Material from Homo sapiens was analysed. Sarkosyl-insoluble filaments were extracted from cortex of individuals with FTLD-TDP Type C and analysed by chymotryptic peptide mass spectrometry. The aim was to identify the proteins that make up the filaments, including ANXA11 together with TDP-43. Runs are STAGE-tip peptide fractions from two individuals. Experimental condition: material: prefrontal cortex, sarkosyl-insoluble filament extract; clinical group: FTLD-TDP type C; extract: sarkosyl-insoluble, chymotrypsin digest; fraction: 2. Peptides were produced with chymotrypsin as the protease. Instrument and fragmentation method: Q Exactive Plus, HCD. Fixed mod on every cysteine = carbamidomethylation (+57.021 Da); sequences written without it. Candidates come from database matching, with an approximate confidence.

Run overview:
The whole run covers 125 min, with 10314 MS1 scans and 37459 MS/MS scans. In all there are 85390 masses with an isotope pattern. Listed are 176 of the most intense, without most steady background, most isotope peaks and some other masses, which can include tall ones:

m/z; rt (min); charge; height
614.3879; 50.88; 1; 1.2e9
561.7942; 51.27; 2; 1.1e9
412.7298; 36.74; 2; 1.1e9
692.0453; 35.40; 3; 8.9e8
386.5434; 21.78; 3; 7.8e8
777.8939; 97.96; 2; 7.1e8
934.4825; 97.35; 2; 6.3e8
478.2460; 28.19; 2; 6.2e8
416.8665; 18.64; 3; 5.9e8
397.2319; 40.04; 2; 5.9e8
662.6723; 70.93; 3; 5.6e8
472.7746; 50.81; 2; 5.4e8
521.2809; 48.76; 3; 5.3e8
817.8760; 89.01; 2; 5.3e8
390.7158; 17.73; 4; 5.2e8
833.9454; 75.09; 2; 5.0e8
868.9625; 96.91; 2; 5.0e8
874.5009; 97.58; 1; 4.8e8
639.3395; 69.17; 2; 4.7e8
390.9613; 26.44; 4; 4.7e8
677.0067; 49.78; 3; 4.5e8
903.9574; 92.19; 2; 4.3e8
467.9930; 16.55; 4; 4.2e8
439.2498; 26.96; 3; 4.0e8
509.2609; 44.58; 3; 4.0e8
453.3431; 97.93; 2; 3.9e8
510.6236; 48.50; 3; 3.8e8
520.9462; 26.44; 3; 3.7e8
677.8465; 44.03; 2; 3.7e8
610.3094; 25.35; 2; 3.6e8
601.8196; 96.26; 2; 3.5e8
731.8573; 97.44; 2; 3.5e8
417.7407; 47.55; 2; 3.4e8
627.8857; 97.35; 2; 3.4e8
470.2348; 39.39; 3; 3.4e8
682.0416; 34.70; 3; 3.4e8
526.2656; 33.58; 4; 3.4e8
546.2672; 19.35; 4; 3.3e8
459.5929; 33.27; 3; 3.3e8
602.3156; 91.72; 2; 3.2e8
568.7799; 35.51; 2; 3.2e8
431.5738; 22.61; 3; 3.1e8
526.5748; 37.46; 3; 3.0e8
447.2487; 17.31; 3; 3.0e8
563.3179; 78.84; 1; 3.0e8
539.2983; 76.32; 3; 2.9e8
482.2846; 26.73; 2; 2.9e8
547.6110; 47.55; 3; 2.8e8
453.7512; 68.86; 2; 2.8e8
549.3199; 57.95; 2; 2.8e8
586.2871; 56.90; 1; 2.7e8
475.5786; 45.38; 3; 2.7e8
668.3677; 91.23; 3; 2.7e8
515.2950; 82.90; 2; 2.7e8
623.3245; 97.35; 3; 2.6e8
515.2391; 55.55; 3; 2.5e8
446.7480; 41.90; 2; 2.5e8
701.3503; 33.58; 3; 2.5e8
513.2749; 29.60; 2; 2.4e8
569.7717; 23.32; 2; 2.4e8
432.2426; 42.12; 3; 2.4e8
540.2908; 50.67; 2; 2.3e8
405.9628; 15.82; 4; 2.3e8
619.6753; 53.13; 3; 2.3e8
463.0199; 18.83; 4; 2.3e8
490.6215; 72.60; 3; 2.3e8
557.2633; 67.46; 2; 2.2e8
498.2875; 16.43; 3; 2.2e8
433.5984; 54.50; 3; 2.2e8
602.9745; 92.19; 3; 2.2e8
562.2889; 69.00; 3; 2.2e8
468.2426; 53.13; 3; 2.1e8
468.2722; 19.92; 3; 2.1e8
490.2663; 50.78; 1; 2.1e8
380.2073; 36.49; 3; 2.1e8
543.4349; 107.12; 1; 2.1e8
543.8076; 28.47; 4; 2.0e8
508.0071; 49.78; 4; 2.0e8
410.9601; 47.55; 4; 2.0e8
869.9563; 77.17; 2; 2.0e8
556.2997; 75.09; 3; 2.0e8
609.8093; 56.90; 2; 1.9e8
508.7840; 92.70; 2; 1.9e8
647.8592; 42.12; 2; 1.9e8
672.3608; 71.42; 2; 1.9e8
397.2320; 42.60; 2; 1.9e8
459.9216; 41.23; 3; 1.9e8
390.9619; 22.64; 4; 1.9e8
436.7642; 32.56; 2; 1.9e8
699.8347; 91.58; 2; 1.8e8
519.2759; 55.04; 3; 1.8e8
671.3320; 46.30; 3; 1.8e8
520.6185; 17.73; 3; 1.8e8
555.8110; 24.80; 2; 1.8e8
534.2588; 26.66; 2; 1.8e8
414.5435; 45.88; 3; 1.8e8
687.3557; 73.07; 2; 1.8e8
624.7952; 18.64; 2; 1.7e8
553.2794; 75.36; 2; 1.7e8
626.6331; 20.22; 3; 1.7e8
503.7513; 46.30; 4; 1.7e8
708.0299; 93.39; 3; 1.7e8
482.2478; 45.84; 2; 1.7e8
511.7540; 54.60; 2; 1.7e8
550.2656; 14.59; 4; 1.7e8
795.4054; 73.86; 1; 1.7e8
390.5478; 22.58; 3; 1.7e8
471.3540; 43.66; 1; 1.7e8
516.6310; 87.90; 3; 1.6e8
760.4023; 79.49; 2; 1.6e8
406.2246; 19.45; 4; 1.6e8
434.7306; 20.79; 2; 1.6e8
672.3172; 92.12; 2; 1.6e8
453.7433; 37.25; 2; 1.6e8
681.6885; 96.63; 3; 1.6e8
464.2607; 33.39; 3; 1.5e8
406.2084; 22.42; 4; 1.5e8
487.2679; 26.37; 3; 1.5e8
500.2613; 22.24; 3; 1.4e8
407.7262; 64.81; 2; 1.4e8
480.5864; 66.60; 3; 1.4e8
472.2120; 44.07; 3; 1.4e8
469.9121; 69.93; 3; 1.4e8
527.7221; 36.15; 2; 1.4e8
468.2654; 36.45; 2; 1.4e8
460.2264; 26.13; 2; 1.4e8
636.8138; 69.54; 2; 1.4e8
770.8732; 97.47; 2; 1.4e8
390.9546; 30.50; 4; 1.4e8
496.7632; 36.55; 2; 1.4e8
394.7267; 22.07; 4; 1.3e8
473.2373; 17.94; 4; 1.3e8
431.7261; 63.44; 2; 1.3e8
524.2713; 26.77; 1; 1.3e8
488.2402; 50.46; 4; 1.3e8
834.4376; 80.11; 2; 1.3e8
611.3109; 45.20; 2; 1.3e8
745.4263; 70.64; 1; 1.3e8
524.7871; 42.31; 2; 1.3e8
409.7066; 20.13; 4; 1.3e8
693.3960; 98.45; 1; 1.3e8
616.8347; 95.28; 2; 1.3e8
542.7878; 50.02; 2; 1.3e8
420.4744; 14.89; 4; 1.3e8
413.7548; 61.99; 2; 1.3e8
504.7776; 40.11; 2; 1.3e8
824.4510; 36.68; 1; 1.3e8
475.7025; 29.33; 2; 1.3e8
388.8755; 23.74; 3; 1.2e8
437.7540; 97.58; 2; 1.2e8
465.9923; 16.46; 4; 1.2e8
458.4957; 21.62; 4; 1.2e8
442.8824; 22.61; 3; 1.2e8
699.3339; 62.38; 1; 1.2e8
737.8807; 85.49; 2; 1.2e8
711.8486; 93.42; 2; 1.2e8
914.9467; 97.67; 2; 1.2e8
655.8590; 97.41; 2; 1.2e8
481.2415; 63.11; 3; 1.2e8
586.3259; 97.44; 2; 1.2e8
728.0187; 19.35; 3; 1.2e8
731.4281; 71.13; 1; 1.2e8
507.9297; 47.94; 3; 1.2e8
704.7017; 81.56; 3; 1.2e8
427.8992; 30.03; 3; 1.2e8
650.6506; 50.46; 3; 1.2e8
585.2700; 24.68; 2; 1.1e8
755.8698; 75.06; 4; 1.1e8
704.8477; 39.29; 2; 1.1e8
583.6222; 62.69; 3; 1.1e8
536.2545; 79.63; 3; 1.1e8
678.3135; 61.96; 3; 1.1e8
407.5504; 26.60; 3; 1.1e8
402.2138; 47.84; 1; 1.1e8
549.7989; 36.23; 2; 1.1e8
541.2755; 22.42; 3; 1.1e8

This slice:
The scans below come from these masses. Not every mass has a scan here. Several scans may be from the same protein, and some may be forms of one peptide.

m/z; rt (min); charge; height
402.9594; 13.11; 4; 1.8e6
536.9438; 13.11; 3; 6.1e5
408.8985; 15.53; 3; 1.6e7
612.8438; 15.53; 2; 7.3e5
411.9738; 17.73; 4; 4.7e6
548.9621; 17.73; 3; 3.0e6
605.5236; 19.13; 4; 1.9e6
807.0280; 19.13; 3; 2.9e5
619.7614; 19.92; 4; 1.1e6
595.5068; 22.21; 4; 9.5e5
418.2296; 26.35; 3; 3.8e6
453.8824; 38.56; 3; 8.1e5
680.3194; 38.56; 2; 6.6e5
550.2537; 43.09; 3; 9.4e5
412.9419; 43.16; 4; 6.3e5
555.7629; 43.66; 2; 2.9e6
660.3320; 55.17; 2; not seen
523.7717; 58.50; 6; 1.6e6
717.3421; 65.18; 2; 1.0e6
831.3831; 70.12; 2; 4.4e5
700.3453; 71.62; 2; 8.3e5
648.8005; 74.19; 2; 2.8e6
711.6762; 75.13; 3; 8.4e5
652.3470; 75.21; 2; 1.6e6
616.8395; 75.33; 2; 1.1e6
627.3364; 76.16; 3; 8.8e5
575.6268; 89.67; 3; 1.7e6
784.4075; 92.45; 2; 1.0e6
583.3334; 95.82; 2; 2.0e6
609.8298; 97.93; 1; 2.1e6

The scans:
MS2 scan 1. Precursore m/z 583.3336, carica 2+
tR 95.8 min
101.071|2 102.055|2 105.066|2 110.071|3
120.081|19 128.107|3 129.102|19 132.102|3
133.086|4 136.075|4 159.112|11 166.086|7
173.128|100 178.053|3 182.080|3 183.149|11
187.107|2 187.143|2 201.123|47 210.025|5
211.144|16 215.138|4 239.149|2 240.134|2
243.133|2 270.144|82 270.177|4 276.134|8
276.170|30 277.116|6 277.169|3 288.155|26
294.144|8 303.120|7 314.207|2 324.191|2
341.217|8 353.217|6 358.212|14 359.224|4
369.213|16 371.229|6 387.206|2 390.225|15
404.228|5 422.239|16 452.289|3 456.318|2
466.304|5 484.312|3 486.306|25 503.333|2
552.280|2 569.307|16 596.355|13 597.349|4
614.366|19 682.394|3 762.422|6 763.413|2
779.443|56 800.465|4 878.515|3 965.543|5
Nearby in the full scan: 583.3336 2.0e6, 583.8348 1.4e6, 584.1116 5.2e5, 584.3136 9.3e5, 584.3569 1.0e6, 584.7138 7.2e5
Assignments: {"y1": 166.086, "y2": 294.144, "y3": 422.239, "y4": 569.307, "y5": 682.394, "y6": 779.443, "y6++": 390.225, "y7": 878.515, "y8": 965.543, "b2": 201.123, "b3": 288.155, "y2-H2O": 276.134, "y2-NH3": 277.116, "y3-H2O": 404.228, "y4-NH3": 552.280, "y6-NH3": 762.422, "b3-H2O": 270.144, "b4-H2O": 369.213, "a2": 173.128, "internal SV-CO": 159.112, "internal PI-CO": 183.149, "internal SV": 187.107, "internal PI": 211.144, "internal FK": 276.170, "internal PIF": 358.212, "internal PIFK": 486.306, "internal PIFKQ": 614.366, "imm. Q": 101.071, "imm. F": 120.081}
Best match: SISVPIFKQF (prob. 99%)
Source protein: Vigilin (HDLBP, Q00341)

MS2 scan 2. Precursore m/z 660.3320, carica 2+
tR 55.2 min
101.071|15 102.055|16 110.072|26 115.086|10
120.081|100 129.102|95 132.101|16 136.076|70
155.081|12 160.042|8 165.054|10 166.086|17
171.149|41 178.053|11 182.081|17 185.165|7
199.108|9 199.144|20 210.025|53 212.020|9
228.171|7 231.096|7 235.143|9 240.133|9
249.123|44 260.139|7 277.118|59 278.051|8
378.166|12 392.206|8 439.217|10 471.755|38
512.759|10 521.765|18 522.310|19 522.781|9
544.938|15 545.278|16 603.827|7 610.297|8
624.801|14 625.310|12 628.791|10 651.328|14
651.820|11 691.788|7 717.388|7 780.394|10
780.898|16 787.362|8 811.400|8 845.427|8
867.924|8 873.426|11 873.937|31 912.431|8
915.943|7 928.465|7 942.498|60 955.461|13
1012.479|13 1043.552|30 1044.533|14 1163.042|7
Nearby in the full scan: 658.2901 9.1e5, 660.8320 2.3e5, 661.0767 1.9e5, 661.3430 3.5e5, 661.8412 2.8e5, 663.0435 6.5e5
Assignments: {"y1": 132.101, "y6": 717.388, "y8": 942.498, "y8++": 471.755, "y9": 1043.552, "b2": 277.118, "b3": 378.166, "a2": 249.123, "precursor-H2O++": 651.328, "precursor-NH3++": 651.820, "imm. Q": 101.071, "imm. E": 102.055, "imm. F": 120.081}
Best match: FETPQQRDSVL (prob. 70%); alternatively other (prob. 30%)
Source protein: Protein unc-13 homolog C (UNC13C, Q8NB66), if the peptide is right

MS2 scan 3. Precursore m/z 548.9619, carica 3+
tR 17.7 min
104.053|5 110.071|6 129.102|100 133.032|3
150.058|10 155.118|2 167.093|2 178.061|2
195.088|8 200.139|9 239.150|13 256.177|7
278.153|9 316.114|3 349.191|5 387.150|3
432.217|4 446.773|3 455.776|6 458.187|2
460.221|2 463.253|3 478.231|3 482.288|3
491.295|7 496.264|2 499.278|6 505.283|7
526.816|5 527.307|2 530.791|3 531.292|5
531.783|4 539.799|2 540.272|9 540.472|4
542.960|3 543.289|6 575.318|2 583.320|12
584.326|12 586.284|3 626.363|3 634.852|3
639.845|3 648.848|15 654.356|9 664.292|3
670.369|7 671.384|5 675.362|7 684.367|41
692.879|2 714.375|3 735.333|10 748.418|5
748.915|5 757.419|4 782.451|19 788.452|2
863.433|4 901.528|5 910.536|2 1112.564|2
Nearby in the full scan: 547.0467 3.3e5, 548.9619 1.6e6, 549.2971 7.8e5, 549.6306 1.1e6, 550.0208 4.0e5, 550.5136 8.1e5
Assignments: {"y1": 150.058, "y2": 278.153, "y3": 349.191, "y4": 478.231, "y6": 664.292, "y7": 735.333, "y8": 863.433, "y8++": 432.217, "y9++": 496.264, "y10++": 531.783, "b2": 256.177, "b5": 583.320, "b6": 654.356, "b7": 782.451, "b8++": 455.776, "b9++": 491.295, "b10++": 526.816, "b11++": 584.326, "b12++": 648.848, "b13++": 684.367, "b14++": 748.418, "y4-H2O": 460.221, "b2-NH3": 239.150, "b8-H2O++": 446.773, "b9-H2O++": 482.288, "b11-H2O++": 575.318, "b12-H2O++": 639.845, "b13-H2O++": 675.362, "a6": 626.363, "precursor-H2O+++": 542.960, "precursor-NH3+++": 543.289, "internal AK": 200.139, "internal ADE": 316.114, "internal AADE": 387.150, "imm. M": 104.053, "b14++ 13C": 748.915}
Best match: VRPTEAKKAADEAKM (prob. 99%)
Source protein: ATP-dependent RNA helicase DHX15 (DHX15, O43143)

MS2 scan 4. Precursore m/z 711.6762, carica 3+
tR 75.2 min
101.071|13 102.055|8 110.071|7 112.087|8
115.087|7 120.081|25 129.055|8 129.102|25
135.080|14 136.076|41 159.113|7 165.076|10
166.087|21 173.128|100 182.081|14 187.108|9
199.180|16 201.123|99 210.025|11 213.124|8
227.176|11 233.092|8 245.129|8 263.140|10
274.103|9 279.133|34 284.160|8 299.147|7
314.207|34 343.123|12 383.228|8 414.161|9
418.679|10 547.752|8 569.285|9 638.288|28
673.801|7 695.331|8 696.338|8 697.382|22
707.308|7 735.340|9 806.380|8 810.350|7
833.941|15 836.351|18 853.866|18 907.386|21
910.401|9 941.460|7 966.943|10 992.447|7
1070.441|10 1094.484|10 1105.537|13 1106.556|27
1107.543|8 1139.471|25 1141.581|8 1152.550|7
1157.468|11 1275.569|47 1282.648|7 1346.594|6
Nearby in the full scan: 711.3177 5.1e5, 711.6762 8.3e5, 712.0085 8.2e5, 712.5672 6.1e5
Assignments: {"y1": 182.081, "y6": 806.380, "y8": 992.447, "y11": 1275.569, "y11++": 638.288, "y12": 1346.594, "y12++": 673.801, "y15++": 810.350, "y16++": 853.866, "y17++": 910.401, "y18++": 966.943, "b2": 201.123, "b3": 314.207, "b12": 1141.581, "a2": 173.128, "internal IL-CO": 199.180, "internal IL": 227.176, "internal IM": 245.129, "internal SDA": 274.103, "imm. E": 102.055, "imm. H": 110.071, "imm. Y": 136.076}
Best match: TVILSDASAPGEGEHKIMDY (prob. 90%)
Source protein: 5'-3' exoribonuclease 2 (XRN2, Q9H0D6)

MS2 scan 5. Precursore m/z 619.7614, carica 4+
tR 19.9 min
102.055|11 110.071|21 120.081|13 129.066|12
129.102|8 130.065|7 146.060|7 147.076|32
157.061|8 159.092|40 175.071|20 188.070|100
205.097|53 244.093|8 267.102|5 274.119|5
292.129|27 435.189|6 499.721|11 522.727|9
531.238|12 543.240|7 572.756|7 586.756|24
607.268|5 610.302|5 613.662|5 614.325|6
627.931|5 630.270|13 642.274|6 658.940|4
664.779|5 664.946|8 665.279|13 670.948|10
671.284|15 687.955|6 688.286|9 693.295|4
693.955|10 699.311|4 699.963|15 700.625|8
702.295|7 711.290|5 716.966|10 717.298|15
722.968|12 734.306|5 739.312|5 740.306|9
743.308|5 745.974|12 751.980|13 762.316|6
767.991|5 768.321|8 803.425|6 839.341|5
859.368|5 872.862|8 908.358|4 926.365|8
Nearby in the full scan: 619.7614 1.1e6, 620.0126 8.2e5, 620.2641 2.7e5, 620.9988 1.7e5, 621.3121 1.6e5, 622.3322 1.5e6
Assignments: {"y1": 205.097, "y2": 292.129, "y8": 926.365, "y23+++": 767.991, "b2": 175.071, "b7": 699.311, "b12++": 522.727, "b13++": 586.756, "b14++": 630.270, "b16++": 702.295, "b19++": 872.862, "b20+++": 627.931, "b21+++": 670.948, "b22+++": 699.963, "y2-H2O": 274.119, "y8-H2O": 908.358, "b2-H2O": 157.061, "b3-H2O": 244.093, "b8-NH3": 739.312, "b15-H2O++": 664.779, "b15-NH3++": 665.279, "b16-H2O++": 693.295, "a2": 147.076, "imm. E": 102.055, "imm. H": 110.071, "imm. F": 120.081, "imm. W": 159.092, "b21+++ 13C": 671.284, "y23+++ 13C": 768.321}
Best match: SSSSGRHGSGSGQSSGFGHHESSSW (prob. 99%)
Source protein: Hornerin (HRNR, Q86YZ3), a common contaminant

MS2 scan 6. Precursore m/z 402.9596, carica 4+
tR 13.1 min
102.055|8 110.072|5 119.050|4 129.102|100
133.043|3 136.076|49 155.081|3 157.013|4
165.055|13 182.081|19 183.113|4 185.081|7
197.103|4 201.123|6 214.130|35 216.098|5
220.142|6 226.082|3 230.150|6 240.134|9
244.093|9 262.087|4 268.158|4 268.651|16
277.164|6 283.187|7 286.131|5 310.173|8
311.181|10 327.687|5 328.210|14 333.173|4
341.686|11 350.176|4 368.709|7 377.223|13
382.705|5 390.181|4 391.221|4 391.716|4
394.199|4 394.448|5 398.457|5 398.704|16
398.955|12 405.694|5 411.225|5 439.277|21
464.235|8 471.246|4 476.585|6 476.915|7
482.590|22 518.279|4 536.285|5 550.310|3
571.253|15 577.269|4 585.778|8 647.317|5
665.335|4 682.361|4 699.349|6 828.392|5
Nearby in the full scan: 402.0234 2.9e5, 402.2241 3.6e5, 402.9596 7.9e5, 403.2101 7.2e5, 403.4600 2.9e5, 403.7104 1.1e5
Assignments: {"y1": 182.081, "y2": 310.173, "y3": 411.225, "y4": 571.253, "y4++": 286.131, "y5": 699.349, "y5++": 350.176, "y6": 828.392, "y7++": 464.235, "y9++": 585.778, "b2": 214.130, "b3": 311.181, "b4": 439.277, "b4++": 220.142, "b5++": 277.164, "b6": 682.361, "b6++": 341.686, "b7++": 391.221, "b12+++": 476.585, "y3-NH3": 394.199, "y6-H2O++": 405.694, "y9-NH3++": 577.269, "b2-NH3": 197.103, "b5-H2O++": 268.158, "b5-NH3++": 268.651, "b6-NH3": 665.335, "b6-NH3++": 333.173, "b7-NH3++": 382.705, "a3": 283.187, "precursor-H2O++++": 398.457, "precursor-NH3++++": 398.704, "internal GP": 155.081, "internal NE-CO": 216.098, "internal NE-H2O": 226.082, "internal TK": 230.150, "internal NE": 244.093, "internal CT": 262.087, "internal KCT": 390.181, "internal KCTK": 518.279, "imm. E": 102.055, "imm. C(cam)": 133.043, "imm. Y": 136.076, "precursor-NH3++++ 13C": 398.955, "b12+++ 13C": 476.915}
Best match: RGPKNEVEKCTKY (prob. 99%)
Source protein: Vigilin (HDLBP, Q00341)

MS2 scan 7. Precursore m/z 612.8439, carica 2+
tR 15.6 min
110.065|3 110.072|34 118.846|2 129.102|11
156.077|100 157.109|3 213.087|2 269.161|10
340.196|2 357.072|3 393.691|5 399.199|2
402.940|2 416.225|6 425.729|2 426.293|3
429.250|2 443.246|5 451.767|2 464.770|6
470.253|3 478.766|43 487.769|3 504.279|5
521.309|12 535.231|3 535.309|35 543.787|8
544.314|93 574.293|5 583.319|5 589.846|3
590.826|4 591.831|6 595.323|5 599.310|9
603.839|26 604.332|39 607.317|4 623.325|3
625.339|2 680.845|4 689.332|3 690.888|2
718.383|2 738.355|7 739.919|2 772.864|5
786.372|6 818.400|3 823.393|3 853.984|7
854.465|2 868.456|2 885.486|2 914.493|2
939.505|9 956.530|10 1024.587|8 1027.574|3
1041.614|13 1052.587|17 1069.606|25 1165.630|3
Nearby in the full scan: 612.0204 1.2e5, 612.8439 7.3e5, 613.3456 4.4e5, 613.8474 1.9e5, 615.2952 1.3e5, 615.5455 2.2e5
Assignments: {"y1": 156.077, "y2": 269.161, "y3": 340.196, "y6": 583.319, "b3": 426.293, "b8": 885.486, "b8++": 443.246, "b9": 956.530, "b9++": 478.766, "b10": 1069.606, "b10++": 535.309, "b5-NH3": 625.339, "b8-NH3": 868.456, "b9-NH3": 939.505, "b9-NH3++": 470.253, "b10-NH3": 1052.587, "a10": 1041.614, "precursor-H2O++": 603.839, "precursor-NH3++": 604.332, "imm. H": 110.072}
Best match: RIRSEATAAIH (prob. 99%)
Source protein: Asparaginyl-tRNA synthetase (NARS2, Q96I59)

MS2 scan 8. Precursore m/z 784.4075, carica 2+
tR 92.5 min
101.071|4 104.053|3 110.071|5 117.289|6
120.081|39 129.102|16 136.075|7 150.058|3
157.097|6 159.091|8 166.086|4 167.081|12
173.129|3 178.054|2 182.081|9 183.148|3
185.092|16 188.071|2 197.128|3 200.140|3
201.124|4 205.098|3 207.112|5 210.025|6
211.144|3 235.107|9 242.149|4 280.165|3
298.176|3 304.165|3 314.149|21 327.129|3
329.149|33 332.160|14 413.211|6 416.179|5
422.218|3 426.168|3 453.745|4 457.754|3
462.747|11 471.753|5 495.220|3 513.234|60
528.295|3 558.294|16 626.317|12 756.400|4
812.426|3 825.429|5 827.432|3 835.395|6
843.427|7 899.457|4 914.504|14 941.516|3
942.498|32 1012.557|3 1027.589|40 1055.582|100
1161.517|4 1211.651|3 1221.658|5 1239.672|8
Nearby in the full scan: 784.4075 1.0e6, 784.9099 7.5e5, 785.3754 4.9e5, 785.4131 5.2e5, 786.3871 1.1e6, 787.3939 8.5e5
Assignments: {"y1": 182.081, "y2": 329.149, "y3": 416.179, "y4": 513.234, "y5": 626.317, "y7": 812.426, "b2": 201.124, "b5": 558.294, "b7": 756.400, "b8": 843.427, "b8++": 422.218, "b9": 942.498, "b9++": 471.753, "b10": 1055.582, "b10++": 528.295, "b12": 1239.672, "y4-H2O": 495.220, "b8-H2O": 825.429, "b8-H2O++": 413.211, "b9-H2O++": 462.747, "b12-H2O": 1221.658, "a2": 173.129, "a9": 914.504, "a10": 1027.589, "internal SP-CO": 157.097, "internal SP-H2O": 167.081, "internal LP-CO": 183.148, "internal SP": 185.092, "internal SF-CO": 207.112, "internal LP": 211.144, "internal SF": 235.107, "internal LPS-H2O": 280.165, "internal LPS": 298.176, "internal PSF-H2O": 314.149, "internal PSF": 332.160, "imm. F": 120.081, "imm. Y": 136.075}
Best match: SLRNSPTSVLPSFY (prob. 99%)
Source protein: Tuberin (TSC2, P49815)

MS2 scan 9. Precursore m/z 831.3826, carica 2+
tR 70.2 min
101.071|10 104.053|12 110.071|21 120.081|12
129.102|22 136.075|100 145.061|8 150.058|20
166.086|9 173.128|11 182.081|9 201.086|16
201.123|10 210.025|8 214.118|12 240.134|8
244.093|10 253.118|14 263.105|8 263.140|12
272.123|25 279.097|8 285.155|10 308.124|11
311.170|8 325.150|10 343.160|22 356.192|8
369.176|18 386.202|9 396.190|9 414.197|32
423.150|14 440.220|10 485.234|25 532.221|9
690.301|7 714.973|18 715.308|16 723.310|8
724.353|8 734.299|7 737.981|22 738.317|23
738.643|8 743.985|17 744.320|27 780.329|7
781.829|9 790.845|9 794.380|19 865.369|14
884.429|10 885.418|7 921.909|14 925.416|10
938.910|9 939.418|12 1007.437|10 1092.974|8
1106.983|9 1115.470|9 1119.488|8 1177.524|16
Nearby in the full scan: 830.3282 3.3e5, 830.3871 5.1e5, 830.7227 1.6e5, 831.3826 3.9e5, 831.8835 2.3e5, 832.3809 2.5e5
Assignments: {"y1": 166.086, "y2": 253.118, "y6": 723.310, "y7": 780.329, "y12": 1177.524, "b2": 201.086, "b3": 272.123, "b4": 343.160, "b5": 414.197, "b6": 485.234, "b4-H2O": 325.150, "b5-H2O": 396.190, "a5": 386.202, "internal AAA": 214.118, "internal AAP": 240.134, "internal AAAA": 285.155, "internal AAAP": 311.170, "imm. Q": 101.071, "imm. M": 104.053, "imm. F": 120.081}
Best match: AEAAAAPAAASGPNQMSF (prob. 99%)
Source protein: ATP synthase F(1) complex subunit delta, mitochondrial (ATP5F1D, P30049)

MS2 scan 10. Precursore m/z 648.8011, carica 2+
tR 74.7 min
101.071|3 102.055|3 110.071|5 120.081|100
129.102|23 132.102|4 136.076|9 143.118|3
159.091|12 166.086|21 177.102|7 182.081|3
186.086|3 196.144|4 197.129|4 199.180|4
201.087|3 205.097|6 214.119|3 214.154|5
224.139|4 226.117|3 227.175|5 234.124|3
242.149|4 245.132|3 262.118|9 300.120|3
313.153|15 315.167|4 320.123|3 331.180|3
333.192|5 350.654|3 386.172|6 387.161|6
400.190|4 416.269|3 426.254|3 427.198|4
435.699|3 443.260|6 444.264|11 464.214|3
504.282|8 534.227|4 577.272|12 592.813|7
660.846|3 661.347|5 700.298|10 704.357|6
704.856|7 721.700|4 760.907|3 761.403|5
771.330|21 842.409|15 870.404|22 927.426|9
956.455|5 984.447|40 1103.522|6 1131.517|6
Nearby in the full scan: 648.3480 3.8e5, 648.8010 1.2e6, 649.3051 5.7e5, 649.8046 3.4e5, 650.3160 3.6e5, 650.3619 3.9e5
Assignments: {"y1": 166.086, "y2": 313.153, "y4": 427.198, "b3": 400.190, "b6": 700.298, "b6++": 350.654, "b7": 771.330, "b7++": 386.172, "b8": 870.404, "b8++": 435.699, "b9": 927.426, "b9++": 464.214, "b10": 984.447, "b11": 1131.517, "a8": 842.409, "a10": 956.455, "a11": 1103.522, "internal GF-CO": 177.102, "internal EA": 201.087, "internal GF": 205.097, "internal VGG": 214.119, "internal GGF": 262.118, "imm. Q": 101.071, "imm. E": 102.055, "imm. F": 120.081}
Best match: RQDGNEAVGGFF (prob. 99%)
Source protein: Protein NipSnap homolog 2 (NIPSNAP2, O75323)

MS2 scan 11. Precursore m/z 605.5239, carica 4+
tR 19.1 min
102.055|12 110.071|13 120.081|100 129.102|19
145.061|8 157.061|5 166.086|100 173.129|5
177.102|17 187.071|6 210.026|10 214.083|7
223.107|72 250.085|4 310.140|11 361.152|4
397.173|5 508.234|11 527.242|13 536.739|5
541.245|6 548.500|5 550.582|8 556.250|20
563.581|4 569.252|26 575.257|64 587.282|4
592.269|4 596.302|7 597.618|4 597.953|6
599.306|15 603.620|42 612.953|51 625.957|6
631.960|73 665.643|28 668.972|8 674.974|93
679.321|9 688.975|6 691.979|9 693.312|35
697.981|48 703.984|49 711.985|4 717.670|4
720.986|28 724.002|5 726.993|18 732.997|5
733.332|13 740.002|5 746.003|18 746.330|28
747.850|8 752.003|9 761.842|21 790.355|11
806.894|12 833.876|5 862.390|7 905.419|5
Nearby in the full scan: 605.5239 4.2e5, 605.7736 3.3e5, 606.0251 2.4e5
Assignments: {"y1": 166.086, "y2": 223.107, "y3": 310.140, "y4": 397.173, "b15++": 693.312, "b16++": 761.842, "b16+++": 508.234, "b17++": 790.355, "b17+++": 527.242, "b18++": 833.876, "b18+++": 556.250, "b19++": 862.390, "b19+++": 575.257, "b20+++": 612.953, "b21+++": 631.960, "b22+++": 674.974, "b23+++": 703.984, "b24+++": 732.997, "b25+++": 752.003, "b13-NH3++": 592.269, "internal GS": 145.061, "internal GE": 187.071, "imm. E": 102.055, "imm. H": 110.071, "imm. F": 120.081, "b24+++ 13C": 733.332}
Best match: GRHGSGSGRSSSSGQHGSGLGESSGF (prob. 90%)
Source protein: Hornerin (HRNR, Q86YZ3), a common contaminant

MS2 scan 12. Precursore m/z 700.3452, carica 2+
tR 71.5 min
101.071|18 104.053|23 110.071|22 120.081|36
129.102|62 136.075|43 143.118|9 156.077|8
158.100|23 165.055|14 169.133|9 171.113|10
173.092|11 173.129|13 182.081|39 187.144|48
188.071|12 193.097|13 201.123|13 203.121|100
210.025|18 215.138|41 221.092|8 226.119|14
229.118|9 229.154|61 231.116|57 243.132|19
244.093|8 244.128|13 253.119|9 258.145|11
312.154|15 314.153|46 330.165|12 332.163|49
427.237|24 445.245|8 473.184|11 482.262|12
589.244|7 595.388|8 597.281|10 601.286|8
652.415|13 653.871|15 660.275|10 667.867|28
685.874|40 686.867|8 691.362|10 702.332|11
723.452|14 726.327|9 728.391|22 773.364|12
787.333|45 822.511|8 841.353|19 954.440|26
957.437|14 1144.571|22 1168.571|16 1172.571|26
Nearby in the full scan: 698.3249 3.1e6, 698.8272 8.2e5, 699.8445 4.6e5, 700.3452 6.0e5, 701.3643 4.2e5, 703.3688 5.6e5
Assignments: {"y1": 182.081, "y2": 253.119, "y4": 482.262, "y5": 597.281, "y6": 726.327, "y7": 841.353, "y8": 954.440, "y10": 1168.571, "b2": 231.116, "b3": 332.163, "b4": 445.245, "b3-H2O": 314.153, "b4-H2O": 427.237, "a2": 203.121, "internal IDED": 473.184, "imm. M": 104.053, "imm. Y": 136.075}
Best match: MVTIIDEDKTAY at M+1 (prob. 99%)
Source protein: Protein unc-13 homolog C (UNC13C, Q8NB66)

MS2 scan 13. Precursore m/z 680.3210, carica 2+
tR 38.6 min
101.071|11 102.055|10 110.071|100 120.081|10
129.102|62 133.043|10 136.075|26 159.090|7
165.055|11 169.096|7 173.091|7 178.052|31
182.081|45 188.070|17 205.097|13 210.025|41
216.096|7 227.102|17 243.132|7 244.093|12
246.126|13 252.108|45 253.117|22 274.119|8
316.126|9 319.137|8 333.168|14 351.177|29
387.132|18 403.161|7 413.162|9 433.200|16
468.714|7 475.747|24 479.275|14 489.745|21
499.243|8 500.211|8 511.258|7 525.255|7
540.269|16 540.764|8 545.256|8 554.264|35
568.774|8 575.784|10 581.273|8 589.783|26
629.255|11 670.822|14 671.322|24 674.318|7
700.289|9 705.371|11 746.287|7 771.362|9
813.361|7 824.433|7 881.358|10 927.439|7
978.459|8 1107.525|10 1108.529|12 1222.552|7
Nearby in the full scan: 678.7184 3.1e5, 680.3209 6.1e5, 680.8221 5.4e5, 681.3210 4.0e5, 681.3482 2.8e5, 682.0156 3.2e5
Assignments: {"y1": 182.081, "y2": 253.117, "y7": 881.358, "y9": 1108.529, "b2": 252.108, "b3": 351.177, "b4": 479.275, "b6": 705.371, "b7++": 433.200, "b8++": 489.745, "b9": 1107.525, "b9++": 554.264, "b10++": 589.783, "b3-H2O": 333.168, "b9-H2O++": 545.256, "b10-NH3++": 581.273, "precursor-H2O++": 671.322, "internal PE": 227.102, "internal LE": 243.132, "internal CL-CO": 246.126, "internal CL": 274.119, "internal PEC": 387.132, "internal ECL": 403.161, "internal PECLE": 629.255, "imm. E": 102.055, "imm. H": 110.071, "imm. C(cam)": 133.043, "imm. Y": 136.075}
Best match: HNVKPECLEAY (prob. 99%)
Source protein: Protein NipSnap homolog 2 (NIPSNAP2, O75323)

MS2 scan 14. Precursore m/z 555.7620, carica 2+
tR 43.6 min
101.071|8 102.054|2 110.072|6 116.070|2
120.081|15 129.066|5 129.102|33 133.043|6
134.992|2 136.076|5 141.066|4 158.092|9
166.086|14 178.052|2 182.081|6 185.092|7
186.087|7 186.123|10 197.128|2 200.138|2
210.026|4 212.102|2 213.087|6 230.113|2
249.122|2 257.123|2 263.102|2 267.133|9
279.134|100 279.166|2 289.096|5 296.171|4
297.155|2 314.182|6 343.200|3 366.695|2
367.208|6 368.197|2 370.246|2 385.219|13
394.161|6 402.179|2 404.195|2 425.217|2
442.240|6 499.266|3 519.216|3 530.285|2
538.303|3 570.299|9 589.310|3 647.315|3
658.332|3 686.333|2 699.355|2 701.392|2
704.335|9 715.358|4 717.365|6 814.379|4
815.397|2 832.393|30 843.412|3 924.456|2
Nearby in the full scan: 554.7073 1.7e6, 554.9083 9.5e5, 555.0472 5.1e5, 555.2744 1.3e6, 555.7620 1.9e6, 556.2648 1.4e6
Assignments: {"y1": 182.081, "y2": 279.134, "y3": 394.161, "b2": 129.066, "b3": 186.087, "b4": 314.182, "b5": 385.219, "b6": 442.240, "b7": 499.266, "b8": 570.299, "b9": 717.365, "b10": 832.393, "b4-H2O": 296.171, "b4-NH3": 297.155, "b5-H2O": 367.208, "b6-NH3": 425.217, "b9-H2O": 699.355, "b10-H2O": 814.379, "a2": 101.071, "a3": 158.092, "internal DP-CO": 185.092, "internal GK": 186.123, "internal KA": 200.138, "internal DP": 213.087, "internal AGGA": 257.123, "internal FD": 263.102, "imm. F": 120.081, "imm. Y": 136.076}
Best match: GAGKAGGAFDPY (prob. 99%)
Source protein: Synaptogyrin-1 (SYNGR1, O43759)

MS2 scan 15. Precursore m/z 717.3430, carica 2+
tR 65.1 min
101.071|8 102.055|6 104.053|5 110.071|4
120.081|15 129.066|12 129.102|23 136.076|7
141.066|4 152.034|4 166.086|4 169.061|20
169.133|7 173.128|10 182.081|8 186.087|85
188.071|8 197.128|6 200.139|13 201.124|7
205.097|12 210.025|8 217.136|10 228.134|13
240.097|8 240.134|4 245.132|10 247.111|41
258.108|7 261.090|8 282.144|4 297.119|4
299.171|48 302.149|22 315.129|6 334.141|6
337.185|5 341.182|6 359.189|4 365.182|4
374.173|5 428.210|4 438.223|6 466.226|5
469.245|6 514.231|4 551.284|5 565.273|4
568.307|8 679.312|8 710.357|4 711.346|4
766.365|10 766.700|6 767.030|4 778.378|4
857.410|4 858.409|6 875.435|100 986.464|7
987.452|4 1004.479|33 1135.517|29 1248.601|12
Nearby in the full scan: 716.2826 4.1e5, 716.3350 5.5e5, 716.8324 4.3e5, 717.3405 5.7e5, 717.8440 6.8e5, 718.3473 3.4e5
Assignments: {"y1": 166.086, "y4": 565.273, "y5": 679.312, "y6": 778.378, "y7": 875.435, "y7++": 438.223, "y8": 1004.479, "y9": 1135.517, "y10": 1248.601, "b2": 186.087, "b3": 299.171, "y7-NH3": 858.409, "y8-H2O": 986.464, "y8-NH3": 987.452, "b2-NH3": 169.061, "b3-NH3": 282.144, "internal PV-CO": 169.133, "internal PV": 197.128, "internal LM-CO": 217.136, "internal LM": 245.132, "internal ME": 261.090, "internal LME": 374.173, "internal PVNREN": 710.357, "imm. Q": 101.071, "imm. E": 102.055, "imm. M": 104.053, "imm. F": 120.081}
Best match: GQLMEPVNRENF (prob. 99%)
Source protein: Protein FAM171B (FAM171B, Q6P995)

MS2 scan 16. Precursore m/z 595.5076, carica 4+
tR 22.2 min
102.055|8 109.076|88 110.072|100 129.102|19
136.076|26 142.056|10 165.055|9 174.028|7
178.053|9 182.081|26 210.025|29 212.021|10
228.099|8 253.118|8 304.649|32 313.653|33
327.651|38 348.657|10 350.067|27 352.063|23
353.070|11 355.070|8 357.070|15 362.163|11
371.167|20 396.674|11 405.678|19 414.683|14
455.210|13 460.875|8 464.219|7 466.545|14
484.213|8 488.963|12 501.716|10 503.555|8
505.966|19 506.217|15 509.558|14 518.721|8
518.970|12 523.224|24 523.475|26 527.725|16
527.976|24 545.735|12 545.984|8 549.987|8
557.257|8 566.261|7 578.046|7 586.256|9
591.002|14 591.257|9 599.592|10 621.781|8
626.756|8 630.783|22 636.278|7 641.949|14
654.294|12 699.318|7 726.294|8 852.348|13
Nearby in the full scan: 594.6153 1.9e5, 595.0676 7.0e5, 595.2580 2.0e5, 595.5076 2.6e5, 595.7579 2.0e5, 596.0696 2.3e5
Assignments: {"y1": 182.081, "y2": 253.118, "y9": 852.348, "y14++": 726.294, "b6": 654.294, "b6++": 327.651, "b7++": 371.167, "b8++": 414.683, "b9++": 464.219, "b11++": 566.261, "b12++": 630.783, "b13++": 699.318, "b13+++": 466.545, "b14+++": 509.558, "b6-H2O": 636.278, "b7-H2O++": 362.163, "b8-H2O++": 405.678, "b9-H2O++": 455.210, "b11-H2O++": 557.257, "b12-H2O++": 621.781, "a1": 102.055, "precursor-NH3++++": 591.002, "imm. H": 110.072, "imm. Y": 136.076, "precursor-NH3++++ 13C": 591.257}
Best match: ESRSGHSSVFGQ[Deamidated]HESGSGHSSAY at M+1 (prob. 90%)
Source protein: Hornerin (HRNR, Q86YZ3), a common contaminant

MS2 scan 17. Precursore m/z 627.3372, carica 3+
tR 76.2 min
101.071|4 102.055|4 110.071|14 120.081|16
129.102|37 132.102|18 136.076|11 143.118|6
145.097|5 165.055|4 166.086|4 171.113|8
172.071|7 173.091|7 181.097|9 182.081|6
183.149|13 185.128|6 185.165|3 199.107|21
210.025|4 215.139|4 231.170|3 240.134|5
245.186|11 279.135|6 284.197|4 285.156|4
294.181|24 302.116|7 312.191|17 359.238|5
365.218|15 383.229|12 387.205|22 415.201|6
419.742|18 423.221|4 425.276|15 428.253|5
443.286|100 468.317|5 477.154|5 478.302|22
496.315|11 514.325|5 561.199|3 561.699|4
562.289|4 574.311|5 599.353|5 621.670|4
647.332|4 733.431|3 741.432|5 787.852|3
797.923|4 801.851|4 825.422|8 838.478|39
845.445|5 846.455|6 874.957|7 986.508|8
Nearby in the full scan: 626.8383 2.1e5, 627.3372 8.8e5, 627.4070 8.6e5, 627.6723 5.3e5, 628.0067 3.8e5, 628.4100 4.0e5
Assignments: {"y1": 132.102, "y2": 231.170, "b8++": 423.221, "b15++": 825.422, "b16++": 874.957, "y3-H2O": 284.197, "b4-NH3": 428.253, "imm. E": 102.055, "imm. F": 120.081}
Best match: KTSKEGVDESFIKEAVL (prob. 90%)
Source protein: HEAT repeat-containing protein 1 (HEATR1, Q9H583)

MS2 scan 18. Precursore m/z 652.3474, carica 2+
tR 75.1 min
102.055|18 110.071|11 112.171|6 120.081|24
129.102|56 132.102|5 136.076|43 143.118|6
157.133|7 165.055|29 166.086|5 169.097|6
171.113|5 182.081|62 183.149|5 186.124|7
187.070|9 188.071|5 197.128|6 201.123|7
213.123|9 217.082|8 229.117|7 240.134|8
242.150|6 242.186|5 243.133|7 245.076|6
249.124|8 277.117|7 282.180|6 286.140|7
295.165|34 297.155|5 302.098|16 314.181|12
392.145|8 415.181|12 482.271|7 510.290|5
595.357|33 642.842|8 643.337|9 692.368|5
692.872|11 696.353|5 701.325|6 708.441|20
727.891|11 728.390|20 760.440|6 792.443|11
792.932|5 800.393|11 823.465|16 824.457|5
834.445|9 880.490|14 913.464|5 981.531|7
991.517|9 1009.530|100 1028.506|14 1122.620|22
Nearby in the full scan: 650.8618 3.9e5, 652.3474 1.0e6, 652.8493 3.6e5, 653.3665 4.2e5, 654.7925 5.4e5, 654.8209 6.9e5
Assignments: {"y1": 182.081, "y2": 295.165, "b2": 186.124, "b3": 314.181, "b5": 482.271, "b6": 595.357, "b7": 708.441, "b8": 823.465, "b9": 880.490, "b10": 1009.530, "b11": 1122.620, "b2-NH3": 169.097, "b3-NH3": 297.155, "b10-H2O": 991.517, "a10": 981.531, "precursor-H2O++": 643.337, "internal GE": 187.070, "internal ID-CO": 201.123, "internal ID": 229.117, "internal EL": 243.133, "internal PAI": 282.180, "internal IDG": 286.140, "internal DGE": 302.098, "internal IDGE": 415.181, "internal PAIID": 510.290, "imm. E": 102.055, "imm. Y": 136.076}
Best match: KGQPAIIDGELY (prob. 99%)
Source protein: Nuclear migration protein nudC (NUDC, Q9Y266)

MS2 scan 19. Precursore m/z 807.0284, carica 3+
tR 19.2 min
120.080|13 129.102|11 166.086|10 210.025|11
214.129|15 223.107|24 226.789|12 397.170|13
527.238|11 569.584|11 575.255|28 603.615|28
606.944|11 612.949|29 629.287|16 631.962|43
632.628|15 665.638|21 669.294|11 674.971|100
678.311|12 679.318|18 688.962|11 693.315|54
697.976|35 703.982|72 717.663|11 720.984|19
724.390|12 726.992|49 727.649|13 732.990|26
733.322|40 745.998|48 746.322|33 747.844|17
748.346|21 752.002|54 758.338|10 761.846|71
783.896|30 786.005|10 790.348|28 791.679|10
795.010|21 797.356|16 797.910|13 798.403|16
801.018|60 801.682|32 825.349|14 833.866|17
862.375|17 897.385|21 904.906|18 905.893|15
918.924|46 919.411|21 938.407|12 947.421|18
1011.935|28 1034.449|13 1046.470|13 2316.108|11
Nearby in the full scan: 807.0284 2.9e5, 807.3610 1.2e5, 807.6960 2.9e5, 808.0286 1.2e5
The same neutral mass as scan 11, in a different charge state and at about the same time. Shared peaks include scan 11's b15++, b16++, b17++, b18++, b19++, y1, y2 and y4.
Assignments: {"y1": 166.086, "y2": 223.107, "y4": 397.170, "y10": 897.385, "y11": 1034.449, "b2": 214.129, "b14++": 629.287, "b15++": 693.315, "b16++": 761.846, "b17++": 790.348, "b18++": 833.866, "b19++": 862.375, "b20++": 918.924, "b21++": 947.421, "b8-H2O": 678.311, "b18-NH3++": 825.349, "b23-H2O++": 1046.470, "precursor-H2O+++": 801.018, "imm. F": 120.080}
Best match: GRHGSGSGRSSSSGQHGSGLGESSGF (prob. 90%)
Source protein: Hornerin (HRNR, Q86YZ3), a common contaminant

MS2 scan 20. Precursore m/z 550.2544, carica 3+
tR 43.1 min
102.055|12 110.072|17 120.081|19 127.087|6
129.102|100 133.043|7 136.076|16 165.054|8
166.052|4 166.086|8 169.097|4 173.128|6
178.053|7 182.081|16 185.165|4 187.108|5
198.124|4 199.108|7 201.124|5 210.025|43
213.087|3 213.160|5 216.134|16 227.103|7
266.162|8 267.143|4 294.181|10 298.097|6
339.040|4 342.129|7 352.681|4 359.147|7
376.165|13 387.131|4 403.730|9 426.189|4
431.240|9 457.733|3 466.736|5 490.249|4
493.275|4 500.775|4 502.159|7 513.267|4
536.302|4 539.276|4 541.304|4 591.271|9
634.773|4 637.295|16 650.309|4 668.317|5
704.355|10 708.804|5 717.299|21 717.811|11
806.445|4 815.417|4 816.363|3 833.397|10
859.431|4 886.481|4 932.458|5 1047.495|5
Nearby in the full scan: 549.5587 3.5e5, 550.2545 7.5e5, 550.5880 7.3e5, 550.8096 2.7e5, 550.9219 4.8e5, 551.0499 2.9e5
Assignments: {"y1": 166.086, "y2": 294.181, "y3": 431.240, "y4": 591.271, "y5": 704.355, "y5++": 352.681, "y6": 833.397, "y7": 932.458, "y7++": 466.736, "y8": 1047.495, "y10++": 637.295, "b2": 216.134, "b3": 376.165, "b6++": 359.147, "y7-H2O++": 457.733, "y11-NH3++": 708.804, "b2-H2O": 198.124, "b2-NH3": 199.108, "internal PED": 342.129, "internal CPE": 387.131, "internal CHK": 426.189, "internal CPED": 502.159, "internal LCHK": 539.276, "imm. E": 102.055, "imm. H": 110.072, "imm. F": 120.081, "imm. C(cam)": 133.043}
Best match: SKCPEDVELCHKF (prob. 99%)
Source protein: Asparaginyl-tRNA synthetase (NARS2, Q96I59)

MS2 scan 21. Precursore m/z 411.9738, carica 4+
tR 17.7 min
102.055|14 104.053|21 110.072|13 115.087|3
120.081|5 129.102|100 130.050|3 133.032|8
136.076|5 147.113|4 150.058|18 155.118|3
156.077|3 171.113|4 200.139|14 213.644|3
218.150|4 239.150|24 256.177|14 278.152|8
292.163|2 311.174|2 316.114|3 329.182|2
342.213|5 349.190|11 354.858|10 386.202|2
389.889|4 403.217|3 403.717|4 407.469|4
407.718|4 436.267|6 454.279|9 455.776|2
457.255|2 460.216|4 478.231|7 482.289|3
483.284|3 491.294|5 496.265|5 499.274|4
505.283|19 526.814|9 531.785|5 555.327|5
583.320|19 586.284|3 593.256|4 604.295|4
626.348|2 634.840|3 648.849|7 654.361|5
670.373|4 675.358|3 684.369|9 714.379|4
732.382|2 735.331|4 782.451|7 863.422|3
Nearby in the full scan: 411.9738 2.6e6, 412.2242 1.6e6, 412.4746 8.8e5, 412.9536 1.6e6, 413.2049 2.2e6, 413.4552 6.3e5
Same neutral mass as scan 3, at another charge and at about the same time. The peaks in common include that scan's y1, y2, y3, y4, y7, y8, y9++ and y10++.
Assignments: {"y1": 150.058, "y2": 278.152, "y3": 349.190, "y4": 478.231, "y5": 593.256, "y7": 735.331, "y8": 863.422, "y9++": 496.265, "y10++": 531.785, "y10+++": 354.858, "b2": 256.177, "b4": 454.279, "b5": 583.320, "b5++": 292.163, "b6": 654.361, "b7": 782.451, "b8++": 455.776, "b9++": 491.294, "b10++": 526.814, "b11+++": 389.889, "b12++": 648.849, "b13++": 684.369, "b14+++": 499.274, "y4-H2O": 460.216, "b2-NH3": 239.150, "b2-NH3++": 120.081, "b4-H2O": 436.267, "b9-H2O++": 482.289, "b13-H2O++": 675.358, "a5": 555.327, "precursor-H2O++++": 407.469, "precursor-NH3++++": 407.718, "internal AK": 200.139, "internal EAK-H2O": 311.174, "internal ADE": 316.114, "internal EAK": 329.182, "internal KAAD": 386.202, "imm. E": 102.055, "imm. M": 104.053}
Best match: VRPTEAKKAADEAKM (prob. 99%)
Source protein: ATP-dependent RNA helicase DHX15 (DHX15, O43143)

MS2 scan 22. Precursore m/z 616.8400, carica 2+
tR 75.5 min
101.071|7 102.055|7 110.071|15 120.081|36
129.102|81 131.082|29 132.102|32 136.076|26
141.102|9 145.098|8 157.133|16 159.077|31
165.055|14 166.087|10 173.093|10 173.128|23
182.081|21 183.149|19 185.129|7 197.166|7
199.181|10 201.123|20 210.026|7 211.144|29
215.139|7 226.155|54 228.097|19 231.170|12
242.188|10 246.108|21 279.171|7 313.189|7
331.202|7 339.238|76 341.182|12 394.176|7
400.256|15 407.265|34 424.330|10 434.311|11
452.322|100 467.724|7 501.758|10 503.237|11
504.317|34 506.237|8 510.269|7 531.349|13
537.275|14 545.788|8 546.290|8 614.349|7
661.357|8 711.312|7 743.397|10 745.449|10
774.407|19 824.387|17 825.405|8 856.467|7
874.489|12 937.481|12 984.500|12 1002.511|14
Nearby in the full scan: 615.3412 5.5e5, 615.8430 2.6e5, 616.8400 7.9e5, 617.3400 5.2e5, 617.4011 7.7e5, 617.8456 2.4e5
Assignments: {"y1": 132.102, "y2": 231.170, "y5": 531.349, "y7": 745.449, "y8": 874.489, "b2": 159.077, "b3": 246.108, "b10": 1002.511, "b10++": 501.758, "y8-H2O": 856.467, "b3-H2O": 228.097, "b4-H2O": 341.182, "b10-H2O": 984.500, "a2": 131.082, "internal VKTA": 400.256, "imm. E": 102.055}
Best match: SASLEDVKTAVL (prob. 99%)
Source protein: Tuberin (TSC2, P49815)

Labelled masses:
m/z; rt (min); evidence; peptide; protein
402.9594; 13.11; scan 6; RGPKNEVEKCTKY; HDLBP
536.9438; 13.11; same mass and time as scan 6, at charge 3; RGPKNEVEKCTKY; HDLBP
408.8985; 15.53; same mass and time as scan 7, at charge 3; RIRSEATAAIH; NARS2
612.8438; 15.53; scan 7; RIRSEATAAIH; NARS2
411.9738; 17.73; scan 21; VRPTEAKKAADEAKM; DHX15
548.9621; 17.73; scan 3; VRPTEAKKAADEAKM; DHX15
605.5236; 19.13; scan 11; GRHGSGSGRSSSSGQHGSGLGESSGF; HRNR, a contaminant
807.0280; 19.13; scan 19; GRHGSGSGRSSSSGQHGSGLGESSGF; HRNR, a contaminant
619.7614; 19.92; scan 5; SSSSGRHGSGSGQSSGFGHHESSSW; HRNR, a contaminant
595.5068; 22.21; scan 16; ESRSGHSSVFGQ[Deamidated]HESGSGHSSAY at M+1; HRNR, a contaminant
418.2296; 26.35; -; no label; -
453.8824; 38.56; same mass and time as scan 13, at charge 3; HNVKPECLEAY; NIPSNAP2
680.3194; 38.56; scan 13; HNVKPECLEAY; NIPSNAP2
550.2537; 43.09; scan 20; SKCPEDVELCHKF; NARS2
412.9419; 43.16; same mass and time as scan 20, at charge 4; SKCPEDVELCHKF; NARS2
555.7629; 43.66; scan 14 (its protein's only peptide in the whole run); GAGKAGGAFDPY; SYNGR1 (rests on one peptide)
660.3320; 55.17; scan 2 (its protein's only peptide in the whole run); FETPQQRDSVL (uncertain); UNC13C, if the peptide is right (rests on one peptide)
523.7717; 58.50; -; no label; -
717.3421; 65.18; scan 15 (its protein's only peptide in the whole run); GQLMEPVNRENF; FAM171B (rests on one peptide)
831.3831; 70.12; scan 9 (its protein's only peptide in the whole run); AEAAAAPAAASGPNQMSF; ATP5F1D (rests on one peptide)
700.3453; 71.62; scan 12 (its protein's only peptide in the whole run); MVTIIDEDKTAY at M+1; UNC13C (rests on one peptide)
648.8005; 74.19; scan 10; RQDGNEAVGGFF; NIPSNAP2
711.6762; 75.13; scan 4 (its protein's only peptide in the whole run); TVILSDASAPGEGEHKIMDY; XRN2 (rests on one peptide)
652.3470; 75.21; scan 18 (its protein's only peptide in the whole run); KGQPAIIDGELY; NUDC (rests on one peptide)
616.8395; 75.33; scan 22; SASLEDVKTAVL; TSC2
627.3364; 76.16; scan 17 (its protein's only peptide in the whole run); KTSKEGVDESFIKEAVL; HEATR1 (rests on one peptide)
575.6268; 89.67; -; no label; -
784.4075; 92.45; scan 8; SLRNSPTSVLPSFY; TSC2
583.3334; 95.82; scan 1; SISVPIFKQF; HDLBP
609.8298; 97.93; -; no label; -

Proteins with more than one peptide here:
- Scans 1 and 6: 2 peptides of Vigilin (HDLBP, Q00341). These scans cover residues 557-569 and 583-592 of its 1268 residues.
- Scans 5, 11, 16 and 19: 3 peptides of Hornerin (HRNR, Q86YZ3), a common contaminant. These scans cover residues 1142-1167, 1275-1297 and 1385-1409 of its 2850 residues.
- Scans 7 and 20: 2 peptides of Asparaginyl-tRNA synthetase (NARS2, Q96I59). These scans cover residues 157-167 and 289-301 of its 477 residues.
- Scans 8 and 22: 2 peptides of Tuberin (TSC2, P49815). These scans cover residues 311-324 and 554-565 of its 1807 residues.
- Scans 10 and 13: 2 peptides of Protein NipSnap homolog 2 (NIPSNAP2, O75323). These scans cover residues 79-89 and 213-224 of its 286 residues.